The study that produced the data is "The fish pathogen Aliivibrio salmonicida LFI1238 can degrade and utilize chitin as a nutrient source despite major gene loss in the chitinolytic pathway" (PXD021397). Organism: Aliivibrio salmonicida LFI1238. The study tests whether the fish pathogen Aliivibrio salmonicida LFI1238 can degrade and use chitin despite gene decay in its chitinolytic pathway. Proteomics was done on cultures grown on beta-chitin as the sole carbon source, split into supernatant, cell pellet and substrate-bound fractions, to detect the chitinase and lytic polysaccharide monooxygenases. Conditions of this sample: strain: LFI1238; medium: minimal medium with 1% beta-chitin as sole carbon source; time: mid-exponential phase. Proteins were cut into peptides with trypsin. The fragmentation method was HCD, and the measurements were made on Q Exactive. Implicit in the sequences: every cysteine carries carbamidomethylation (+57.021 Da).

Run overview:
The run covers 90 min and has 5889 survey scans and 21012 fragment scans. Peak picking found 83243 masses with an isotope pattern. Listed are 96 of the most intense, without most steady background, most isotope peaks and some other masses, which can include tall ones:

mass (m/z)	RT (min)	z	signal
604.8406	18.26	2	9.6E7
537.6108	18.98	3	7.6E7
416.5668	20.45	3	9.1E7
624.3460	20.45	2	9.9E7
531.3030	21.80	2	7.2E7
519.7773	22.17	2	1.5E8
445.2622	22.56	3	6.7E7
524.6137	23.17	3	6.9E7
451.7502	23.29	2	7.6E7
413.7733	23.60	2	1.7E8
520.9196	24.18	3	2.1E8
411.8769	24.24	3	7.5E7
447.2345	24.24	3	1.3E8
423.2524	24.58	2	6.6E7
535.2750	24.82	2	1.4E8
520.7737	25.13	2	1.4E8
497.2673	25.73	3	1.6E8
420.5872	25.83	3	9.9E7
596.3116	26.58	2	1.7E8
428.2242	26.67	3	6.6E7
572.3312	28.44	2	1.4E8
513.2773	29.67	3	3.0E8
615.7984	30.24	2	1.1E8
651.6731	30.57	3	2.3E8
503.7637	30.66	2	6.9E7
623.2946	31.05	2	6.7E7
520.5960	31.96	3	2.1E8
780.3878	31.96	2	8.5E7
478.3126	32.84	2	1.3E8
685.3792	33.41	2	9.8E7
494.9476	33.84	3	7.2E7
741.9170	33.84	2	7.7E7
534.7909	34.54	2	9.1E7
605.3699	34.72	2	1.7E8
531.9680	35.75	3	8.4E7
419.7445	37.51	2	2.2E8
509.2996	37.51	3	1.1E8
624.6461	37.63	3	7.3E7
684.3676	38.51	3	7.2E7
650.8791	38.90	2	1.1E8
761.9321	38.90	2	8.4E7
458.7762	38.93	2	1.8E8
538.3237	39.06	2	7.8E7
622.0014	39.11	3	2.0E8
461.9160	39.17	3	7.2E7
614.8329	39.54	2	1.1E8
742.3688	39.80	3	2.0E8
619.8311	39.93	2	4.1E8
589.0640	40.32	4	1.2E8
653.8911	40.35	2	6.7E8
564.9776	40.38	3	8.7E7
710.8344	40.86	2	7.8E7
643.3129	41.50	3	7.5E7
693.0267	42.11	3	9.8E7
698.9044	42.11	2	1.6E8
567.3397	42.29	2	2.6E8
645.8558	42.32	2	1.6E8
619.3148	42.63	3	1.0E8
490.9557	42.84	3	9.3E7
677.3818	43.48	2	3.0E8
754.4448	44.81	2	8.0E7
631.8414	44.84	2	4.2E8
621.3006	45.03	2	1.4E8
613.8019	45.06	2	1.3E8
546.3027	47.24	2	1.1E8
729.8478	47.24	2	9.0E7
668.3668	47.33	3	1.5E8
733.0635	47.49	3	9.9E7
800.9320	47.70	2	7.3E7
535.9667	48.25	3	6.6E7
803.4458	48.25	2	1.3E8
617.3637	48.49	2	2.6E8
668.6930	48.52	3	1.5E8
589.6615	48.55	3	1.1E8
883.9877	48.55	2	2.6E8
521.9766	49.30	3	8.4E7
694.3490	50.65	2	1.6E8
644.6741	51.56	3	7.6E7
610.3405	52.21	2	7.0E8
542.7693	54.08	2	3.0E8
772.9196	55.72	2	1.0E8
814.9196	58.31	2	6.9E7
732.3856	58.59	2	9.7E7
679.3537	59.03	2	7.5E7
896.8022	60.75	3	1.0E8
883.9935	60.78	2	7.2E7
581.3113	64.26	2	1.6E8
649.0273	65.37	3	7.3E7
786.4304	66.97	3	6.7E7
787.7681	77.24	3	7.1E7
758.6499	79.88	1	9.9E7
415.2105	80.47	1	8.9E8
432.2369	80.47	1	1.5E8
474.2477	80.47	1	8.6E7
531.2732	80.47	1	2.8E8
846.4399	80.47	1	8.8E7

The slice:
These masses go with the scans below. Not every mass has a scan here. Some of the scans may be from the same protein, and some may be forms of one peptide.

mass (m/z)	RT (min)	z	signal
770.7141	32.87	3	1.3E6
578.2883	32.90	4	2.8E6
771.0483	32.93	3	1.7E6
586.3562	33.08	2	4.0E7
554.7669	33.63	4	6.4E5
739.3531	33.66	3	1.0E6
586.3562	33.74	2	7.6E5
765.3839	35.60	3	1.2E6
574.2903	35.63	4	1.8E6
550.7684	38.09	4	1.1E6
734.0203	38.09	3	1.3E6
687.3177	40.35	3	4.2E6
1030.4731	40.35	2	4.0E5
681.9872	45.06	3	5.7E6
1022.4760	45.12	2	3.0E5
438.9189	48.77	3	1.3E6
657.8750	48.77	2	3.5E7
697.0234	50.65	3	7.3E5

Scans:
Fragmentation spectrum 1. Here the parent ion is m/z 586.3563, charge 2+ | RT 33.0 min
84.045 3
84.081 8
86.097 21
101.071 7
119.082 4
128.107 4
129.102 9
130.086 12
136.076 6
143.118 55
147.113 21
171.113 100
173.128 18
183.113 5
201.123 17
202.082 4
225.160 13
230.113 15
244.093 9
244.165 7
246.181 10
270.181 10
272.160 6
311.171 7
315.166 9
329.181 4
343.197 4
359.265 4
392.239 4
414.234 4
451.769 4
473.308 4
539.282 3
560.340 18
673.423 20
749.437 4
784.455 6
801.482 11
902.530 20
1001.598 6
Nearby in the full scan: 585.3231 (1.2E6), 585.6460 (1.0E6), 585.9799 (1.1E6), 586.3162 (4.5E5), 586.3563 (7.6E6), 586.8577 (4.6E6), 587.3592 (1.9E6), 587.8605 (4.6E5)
Assignments: y1 +K 147.113 | y2 +V 246.181 | y3 +L 359.265 | y4 +N 473.308 | y5 +S 560.340 | y6 +L 673.423 | y7 +Q 801.482 | y8 +T 902.530 | y8 2+ 451.769 | y9 +V 1001.598 | b2 +VA 171.113 | b3 +V 270.181 | y1-H2O 129.102 | y1-NH3 130.086 | y5-NH3 2+ 272.160 | y7-NH3 784.455 | y7-H2O 2+ 392.239 | a2 143.118 | internal VT-CO 173.128 | internal VT-H2O 183.113 | internal VT 201.123 | internal SN 202.082 | internal TQ 230.113 | internal VTQ-H2O 311.171 | internal LSN 315.166 | internal VTQ 329.181 | internal TQL 343.197 | internal SNLV 414.234 | Imm-Q-NH3 84.045 | Imm-K-NH3 84.081 | Imm-L/I 86.097 | Imm-Q 101.071
Shortlist: {"VAVTQLSNLVK": "99%"}

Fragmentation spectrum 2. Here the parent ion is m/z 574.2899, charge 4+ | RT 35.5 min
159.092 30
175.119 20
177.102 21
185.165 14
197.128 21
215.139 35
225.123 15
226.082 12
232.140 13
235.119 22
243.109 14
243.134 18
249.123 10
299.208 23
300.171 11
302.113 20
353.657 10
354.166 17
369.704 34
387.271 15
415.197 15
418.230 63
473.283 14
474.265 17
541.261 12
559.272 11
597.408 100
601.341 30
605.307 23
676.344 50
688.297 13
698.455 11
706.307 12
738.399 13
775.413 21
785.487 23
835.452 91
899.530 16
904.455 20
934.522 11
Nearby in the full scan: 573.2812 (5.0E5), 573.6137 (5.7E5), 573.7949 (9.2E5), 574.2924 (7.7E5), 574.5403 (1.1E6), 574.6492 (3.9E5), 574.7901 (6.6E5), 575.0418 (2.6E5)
Assignments: y1 +R 175.119 | y4 +ANL 473.283 | y5 +Q 601.341 | y6 +H 738.399 | y6 2+ 369.704 | y7 +P 835.452 | y7 2+ 418.230 | y8 +V 934.522 | b2 +NQ 243.109 | b2-NH3 226.082 | internal LDW 415.197 | Imm-W 159.092
Shortlist: {"NQMDKSELDWLVPHQANLR": "90%"}

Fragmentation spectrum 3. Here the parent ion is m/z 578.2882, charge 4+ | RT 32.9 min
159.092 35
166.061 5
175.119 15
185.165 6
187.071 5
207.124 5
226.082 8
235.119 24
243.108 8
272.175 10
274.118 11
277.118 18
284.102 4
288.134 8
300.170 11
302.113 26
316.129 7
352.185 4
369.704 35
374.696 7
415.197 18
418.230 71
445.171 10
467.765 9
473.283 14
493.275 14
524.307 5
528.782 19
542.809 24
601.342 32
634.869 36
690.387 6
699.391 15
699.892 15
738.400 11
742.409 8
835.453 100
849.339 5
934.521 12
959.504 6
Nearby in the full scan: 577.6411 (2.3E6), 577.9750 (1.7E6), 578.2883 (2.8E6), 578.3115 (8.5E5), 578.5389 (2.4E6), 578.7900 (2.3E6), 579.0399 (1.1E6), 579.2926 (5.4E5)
Compared with scan 2, the neutral mass is about 15.99 Da heavier. Recurring here: that scan's y1, y4, y5, y6, y6 2+, y7, y7 2+ and y8.
Assignments: y1 +R 175.119 | y4 +ANL 473.283 | y5 +Q 601.342 | y6 +H 738.400 | y6 2+ 369.704 | y7 +P 835.453 | y7 2+ 418.230 | y8 +V 934.521 | y8 2+ 467.765 | y9 2+ +L 524.307 | b2 +NQ 243.108 | b7 849.339 | b2-NH3 226.082 | internal PH-CO 207.124 | internal PH 235.119 | internal WL-CO 272.175 | internal DW-CO 274.118 | internal WL 300.170 | internal DW 302.113 | internal LDW 415.197 | Imm-W 159.092
Shortlist: {"NQM[+15.9949]DKSELDWLVPHQANLR": "99%"}

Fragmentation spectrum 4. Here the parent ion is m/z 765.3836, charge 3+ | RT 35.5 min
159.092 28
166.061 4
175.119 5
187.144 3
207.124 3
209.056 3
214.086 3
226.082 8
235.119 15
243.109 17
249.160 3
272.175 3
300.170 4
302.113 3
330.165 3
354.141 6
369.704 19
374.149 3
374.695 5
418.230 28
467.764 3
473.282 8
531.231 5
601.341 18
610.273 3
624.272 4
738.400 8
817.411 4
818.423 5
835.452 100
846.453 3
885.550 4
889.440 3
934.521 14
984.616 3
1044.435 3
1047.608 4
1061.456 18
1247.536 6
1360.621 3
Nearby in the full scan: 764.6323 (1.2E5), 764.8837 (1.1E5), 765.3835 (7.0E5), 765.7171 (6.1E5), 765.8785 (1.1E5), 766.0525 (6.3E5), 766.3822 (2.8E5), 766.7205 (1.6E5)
The same neutral mass as scan 2, at another charge and at about the same time. The peaks in common include scan 2's y1, y4, y5, y6, y6 2+, y7, y7 2+ and y8.
Assignments: y1 +R 175.119 | y4 +ANL 473.282 | y5 +Q 601.341 | y6 +H 738.400 | y6 2+ 369.704 | y7 +P 835.452 | y7 2+ 418.230 | y8 +V 934.521 | y8 2+ 467.764 | y9 +L 1047.608 | b2 +NQ 243.109 | b3 +M 374.149 | b9 1061.456 | b9 2+ 531.231 | b10 +W 1247.536 | b10 2+ 624.272 | b11 +L 1360.621 | y7-NH3 818.423 | b2-NH3 226.082 | b9-NH3 1044.435 | internal PH-CO 207.124 | internal PH 235.119 | internal WL-CO 272.175 | internal WL 300.170 | internal DW 302.113 | internal SEL 330.165 | Imm-W 159.092
Shortlist: {"NQMDKSELDWLVPHQANLR": "99%"}

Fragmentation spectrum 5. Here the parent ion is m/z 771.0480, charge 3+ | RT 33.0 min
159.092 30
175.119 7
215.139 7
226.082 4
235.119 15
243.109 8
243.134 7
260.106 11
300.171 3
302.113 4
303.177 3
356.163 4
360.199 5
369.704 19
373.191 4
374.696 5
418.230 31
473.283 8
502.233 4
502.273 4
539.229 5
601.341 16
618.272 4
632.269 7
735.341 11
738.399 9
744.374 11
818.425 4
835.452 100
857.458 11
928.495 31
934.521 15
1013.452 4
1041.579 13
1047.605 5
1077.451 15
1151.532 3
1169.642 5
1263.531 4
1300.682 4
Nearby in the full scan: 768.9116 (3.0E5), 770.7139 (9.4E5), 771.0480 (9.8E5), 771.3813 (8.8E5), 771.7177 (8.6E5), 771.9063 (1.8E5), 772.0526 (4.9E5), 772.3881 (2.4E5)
Assignments: y1 +R 175.119 | y4 +ANL 473.283 | y5 +Q 601.341 | y6 +H 738.399 | y6 2+ 369.704 | y7 +P 835.452 | y7 2+ 418.230 | y8 +V 934.521 | y9 +L 1047.605 | b2 +NQ 243.109 | b9 1077.451 | b9 2+ 539.229 | b10 +W 1263.531 | b10 2+ 632.269 | y7-NH3 818.425 | b2-NH3 226.082 | b9-CH4SO 1013.452 | internal EL-CO 215.139 | internal PH 235.119 | internal EL 243.134 | internal WL 300.171 | internal DW 302.113 | Imm-W 159.092
Shortlist: {"NQM[+15.9949]DKSELDWLVPHQANLR picked at isotope +1": "99%"}

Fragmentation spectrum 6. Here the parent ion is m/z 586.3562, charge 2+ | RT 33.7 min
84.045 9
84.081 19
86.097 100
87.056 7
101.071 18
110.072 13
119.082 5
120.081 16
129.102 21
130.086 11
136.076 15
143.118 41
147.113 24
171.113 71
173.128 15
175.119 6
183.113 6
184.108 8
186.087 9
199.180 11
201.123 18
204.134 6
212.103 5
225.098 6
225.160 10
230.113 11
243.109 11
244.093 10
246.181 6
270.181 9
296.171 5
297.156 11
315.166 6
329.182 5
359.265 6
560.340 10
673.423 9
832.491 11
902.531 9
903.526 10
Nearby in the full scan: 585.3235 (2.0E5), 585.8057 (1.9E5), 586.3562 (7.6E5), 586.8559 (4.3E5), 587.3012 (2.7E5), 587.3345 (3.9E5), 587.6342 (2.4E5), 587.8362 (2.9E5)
Same precursor as scan 1. The peaks in common include scan 1's b2, b3, y1, y2, y3, y5, y6 and y8.
Assignments: y1 +K 147.113 | y2 +V 246.181 | y3 +L 359.265 | y5 +SN 560.340 | y6 +L 673.423 | y8 +TQ 902.531 | b2 +VA 171.113 | b3 +V 270.181 | y1-H2O 129.102 | y1-NH3 130.086 | a2 143.118 | internal VT-CO 173.128 | internal VT-H2O 183.113 | internal VT 201.123 | internal TQ-H2O 212.103 | internal TQ 230.113 | internal LSN-H2O 297.156 | internal LSN 315.166 | internal VTQ 329.182 | Imm-Q-NH3 84.045 | Imm-K-NH3 84.081 | Imm-L/I 86.097 | Imm-N 87.056 | Imm-Q 101.071 | y8 13C 903.526
Shortlist: {"VAVTQLSNLVK": "99%"}

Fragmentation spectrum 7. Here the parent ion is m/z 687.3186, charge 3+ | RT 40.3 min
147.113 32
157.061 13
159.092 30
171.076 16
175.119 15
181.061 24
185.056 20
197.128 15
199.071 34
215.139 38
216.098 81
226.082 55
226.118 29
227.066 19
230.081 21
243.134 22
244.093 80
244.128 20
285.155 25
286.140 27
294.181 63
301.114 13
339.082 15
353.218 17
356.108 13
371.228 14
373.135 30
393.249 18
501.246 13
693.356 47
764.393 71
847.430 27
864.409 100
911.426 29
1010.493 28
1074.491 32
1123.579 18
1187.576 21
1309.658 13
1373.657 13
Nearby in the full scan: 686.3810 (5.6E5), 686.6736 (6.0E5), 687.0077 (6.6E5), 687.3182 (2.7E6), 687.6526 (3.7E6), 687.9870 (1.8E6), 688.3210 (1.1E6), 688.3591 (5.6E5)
Assignments: y1 +K 147.113 | y2 +F 294.181 | y3 +V 393.249 | y3 2+ 197.128 | y6 +GNE 693.356 | y7 +A 764.393 | y8 +M[+15.9949] 911.426 | y9 +Y 1074.491 | y10 +L 1187.576 | y11 +W 1373.657 | b2 +NE 244.093 | b3 +E 373.135 | y8-CH4SO 847.430 | y9-CH4SO 1010.493 | y10-CH4SO 1123.579 | y11-CH4SO 1309.658 | b2-H2O 226.082 | b2-NH3 227.066 | b3-NH3 356.108 | a2 216.098 | internal DK 244.128 | internal GNE 301.114 | internal ADKW 501.246 | Imm-W 159.092
Shortlist: {"NEEADKWLYM[+15.9949]AGNEVFK": "99%"}

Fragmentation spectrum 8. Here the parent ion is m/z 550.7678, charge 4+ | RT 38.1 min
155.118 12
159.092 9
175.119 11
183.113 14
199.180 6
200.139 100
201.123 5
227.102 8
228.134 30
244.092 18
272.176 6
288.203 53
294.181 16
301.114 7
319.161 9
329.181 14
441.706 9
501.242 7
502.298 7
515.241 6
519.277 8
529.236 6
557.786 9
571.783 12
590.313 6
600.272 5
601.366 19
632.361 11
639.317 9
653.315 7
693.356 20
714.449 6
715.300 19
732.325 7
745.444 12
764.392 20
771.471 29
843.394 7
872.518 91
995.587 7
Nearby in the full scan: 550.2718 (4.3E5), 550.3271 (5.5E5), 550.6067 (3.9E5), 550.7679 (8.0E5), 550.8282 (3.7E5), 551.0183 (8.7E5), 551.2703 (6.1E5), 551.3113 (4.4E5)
Compared with scan 7, the neutral mass is about 140.11 Da heavier. Shared peaks include that scan's y2, y6 and y7.
Assignments: y2 +FK 294.181 | y6 693.356 | y7 +A 764.392 | b4 529.236 | b5 +A 600.272 | b6 +D 715.300 | b7 +K 843.394 | b8 2+ +W 515.241 | b9 2+ +L 571.783 | b10 2+ +Y 653.315 | a4 501.242 | Imm-W 159.092
Shortlist: {"RNEEADKWLYMAGNEVFK": "99%"}
Apparently also in the isolation window: NITGIVVDLR (2+, m/z 550.33): y1 175.119 | b2 228.134 | y2 288.203 | b3 329.181 | y4 502.298 | y5 601.366 | y6 714.449 | y7 771.471 | y8 872.518

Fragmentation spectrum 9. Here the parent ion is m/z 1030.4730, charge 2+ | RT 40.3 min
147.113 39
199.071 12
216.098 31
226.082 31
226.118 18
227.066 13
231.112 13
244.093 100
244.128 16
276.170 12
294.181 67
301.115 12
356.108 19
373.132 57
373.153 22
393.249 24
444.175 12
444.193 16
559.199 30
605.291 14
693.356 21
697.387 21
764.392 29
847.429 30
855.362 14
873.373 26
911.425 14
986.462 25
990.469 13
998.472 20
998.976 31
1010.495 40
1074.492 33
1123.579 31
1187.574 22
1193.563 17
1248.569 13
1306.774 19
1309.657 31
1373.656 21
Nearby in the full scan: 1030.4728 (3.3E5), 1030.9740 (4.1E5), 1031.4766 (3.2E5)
Same neutral mass as scan 7, at another charge and at about the same time. Shared peaks include scan 7's y2, y3, y6, y7, y8, y9, y10 and y11.
Assignments: y1 +K 147.113 | y2 +F 294.181 | y3 +V 393.249 | y6 +GNE 693.356 | y7 +A 764.392 | y8 +M[+15.9949] 911.425 | y9 +Y 1074.492 | y10 +L 1187.574 | y11 +W 1373.656 | b2 +NE 244.093 | b3 +E 373.132 | b4 +A 444.175 | b5 +D 559.199 | b7 +KW 873.373 | b8 +L 986.462 | y2-H2O 276.170 | y8-CH4SO 847.429 | y9-CH4SO 1010.495 | y10-CH4SO 1123.579 | y11-CH4SO 1309.657 | b2-H2O 226.082 | b2-NH3 227.066 | b3-NH3 356.108 | b7-H2O 855.362 | a2 216.098 | parent-CH4SO 2+ 998.472 | internal DK 244.128 | internal GNE 301.115 | parent-CH4SO 2+ 13C 998.976
Shortlist: {"NEEADKWLYM[+15.9949]AGNEVFK": "99%"}

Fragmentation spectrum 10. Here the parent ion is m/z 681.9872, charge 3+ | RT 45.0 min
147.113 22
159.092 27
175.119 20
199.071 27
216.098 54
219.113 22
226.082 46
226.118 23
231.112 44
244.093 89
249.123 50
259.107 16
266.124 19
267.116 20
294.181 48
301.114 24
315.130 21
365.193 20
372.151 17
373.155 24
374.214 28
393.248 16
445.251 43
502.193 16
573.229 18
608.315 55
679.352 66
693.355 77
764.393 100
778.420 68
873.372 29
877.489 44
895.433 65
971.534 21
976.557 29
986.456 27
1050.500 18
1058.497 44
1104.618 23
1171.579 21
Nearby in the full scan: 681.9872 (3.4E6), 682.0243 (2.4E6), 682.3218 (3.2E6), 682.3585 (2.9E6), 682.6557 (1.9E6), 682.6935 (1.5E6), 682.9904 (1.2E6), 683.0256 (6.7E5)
Compared with scan 9, the neutral mass is about 15.99 Da lighter. The peaks in common include that scan's b2, b7, b8, y1, y2, y3, y6 and y7. Moved by the same mass: scan 9's y8 to 895.433, y9 to 1058.497, y10 to 1171.579.
Assignments: y1 +K 147.113 | y2 +F 294.181 | y3 +V 393.248 | y6 +GNE 693.355 | y7 +A 764.393 | y8 +M 895.433 | y9 +Y 1058.497 | y10 +L 1171.579 | b2 +NE 244.093 | b7 873.372 | b8 +L 986.456 | b2-H2O 226.082 | a2 216.098 | internal GNE 301.114 | internal AGNE 372.151 | Imm-W 159.092
Shortlist: {"NEEADKWLYMAGNEVFK": "99%"}
Apparently also in the isolation window: EFNEALVHQVVVAYAAGAR (3+, m/z 682.03): y1 175.119 | y4 374.214 | y5 445.251 | y6 608.315 | y7 679.352 | y8 778.420 | y9 877.489 | y10 976.557 | y11 1104.618

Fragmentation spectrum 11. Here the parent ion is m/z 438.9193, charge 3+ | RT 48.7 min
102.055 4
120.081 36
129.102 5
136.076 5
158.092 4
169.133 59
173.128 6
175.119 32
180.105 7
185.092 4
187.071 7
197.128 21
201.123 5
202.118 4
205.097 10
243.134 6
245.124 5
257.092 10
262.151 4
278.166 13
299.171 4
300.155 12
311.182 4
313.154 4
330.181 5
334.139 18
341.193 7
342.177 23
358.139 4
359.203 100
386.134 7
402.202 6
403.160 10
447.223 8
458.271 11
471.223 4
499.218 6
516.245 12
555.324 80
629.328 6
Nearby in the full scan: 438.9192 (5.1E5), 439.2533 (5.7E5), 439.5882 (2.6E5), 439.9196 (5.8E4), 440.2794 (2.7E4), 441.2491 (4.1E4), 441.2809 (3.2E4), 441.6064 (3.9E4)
Assignments: y1 +R 175.119 | y2 +S 262.151 | y3 +P 359.203 | y3 2+ 180.105 | y4 +V 458.271 | y5 +P 555.324 | y5 2+ 278.166 | b2 +FG 205.097 | b3 +E 334.139 | b4 +L 447.223 | y1-NH3 158.092 | y2-NH3 245.124 | y3-H2O 341.193 | y3-NH3 342.177 | b6-H2O 629.328 | internal PV-CO 169.133 | internal LS-CO 173.128 | internal PS 185.092 | internal GE 187.071 | internal PV 197.128 | internal LS 201.123 | internal EL 243.134 | internal GEL 300.155 | Imm-E 102.055 | Imm-F 120.081
Shortlist: {"FGELLSLPVPSR": "99%"}

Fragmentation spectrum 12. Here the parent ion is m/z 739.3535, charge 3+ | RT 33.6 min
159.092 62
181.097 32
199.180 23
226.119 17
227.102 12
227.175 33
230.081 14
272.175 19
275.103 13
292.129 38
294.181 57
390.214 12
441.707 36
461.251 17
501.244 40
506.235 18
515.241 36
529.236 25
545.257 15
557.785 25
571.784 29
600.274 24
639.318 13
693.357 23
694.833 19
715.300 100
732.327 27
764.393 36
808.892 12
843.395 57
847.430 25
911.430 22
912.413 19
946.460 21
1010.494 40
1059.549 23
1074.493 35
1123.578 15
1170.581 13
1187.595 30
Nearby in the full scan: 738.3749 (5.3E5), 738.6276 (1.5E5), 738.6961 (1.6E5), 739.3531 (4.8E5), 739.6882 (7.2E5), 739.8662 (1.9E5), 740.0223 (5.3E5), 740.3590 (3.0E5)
Relative to scan 8, the neutral mass is about 16.00 Da heavier. Shared peaks include scan 8's b5, b6, b7, b8 2+, b9 2+, y2, y6 and y7.
Assignments: y2 +FK 294.181 | y6 693.357 | y7 +A 764.393 | y8 +M[+15.9949] 911.430 | y9 +Y 1074.493 | y13 2+ 808.892 | b4 529.236 | b5 +A 600.274 | b6 +D 715.300 | b7 +K 843.395 | b8 2+ +W 515.241 | b9 2+ +L 571.784 | b15 2+ 912.413 | y8-CH4SO 847.430 | y9-CH4SO 1010.494 | y10-CH4SO 1123.578 | b5-NH3 2+ 292.129 | b8-H2O 2+ 506.235 | a4 501.244 | Imm-W 159.092
Shortlist: {"RNEEADKWLYM[+15.9949]AGNEVFK": "99%"}

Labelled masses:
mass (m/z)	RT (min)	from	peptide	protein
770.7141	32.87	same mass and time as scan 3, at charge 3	NQM[+15.9949]DKSELDWLVPHQANLR	fabH
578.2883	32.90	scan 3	NQM[+15.9949]DKSELDWLVPHQANLR	fabH
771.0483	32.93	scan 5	NQM[+15.9949]DKSELDWLVPHQANLR picked at isotope +1	fabH
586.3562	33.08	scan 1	VAVTQLSNLVK	fabH
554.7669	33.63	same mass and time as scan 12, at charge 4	RNEEADKWLYM[+15.9949]AGNEVFK	fabH
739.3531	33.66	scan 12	RNEEADKWLYM[+15.9949]AGNEVFK	fabH
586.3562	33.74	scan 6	VAVTQLSNLVK	fabH
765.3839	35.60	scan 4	NQMDKSELDWLVPHQANLR	fabH
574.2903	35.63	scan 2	NQMDKSELDWLVPHQANLR	fabH
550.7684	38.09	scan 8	RNEEADKWLYMAGNEVFK	fabH
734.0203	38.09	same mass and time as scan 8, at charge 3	RNEEADKWLYMAGNEVFK	fabH
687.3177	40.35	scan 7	NEEADKWLYM[+15.9949]AGNEVFK	fabH
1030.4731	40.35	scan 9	NEEADKWLYM[+15.9949]AGNEVFK	fabH
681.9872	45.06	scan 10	NEEADKWLYMAGNEVFK	fabH
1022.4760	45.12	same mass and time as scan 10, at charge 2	NEEADKWLYMAGNEVFK	fabH
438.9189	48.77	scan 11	FGELLSLPVPSR	fabH
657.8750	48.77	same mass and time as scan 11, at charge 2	FGELLSLPVPSR	fabH
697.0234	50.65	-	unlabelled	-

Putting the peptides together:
- Scans 1, 2, 3, 4, 5, 6, 7, 8, 9, 10, 11 and 12: 5 peptides of Beta-ketoacyl-[acyl-carrier-protein] synthase III (fabH, B6EIZ8). These scans cover residues 185-225 and 231-249 of its 317 residues.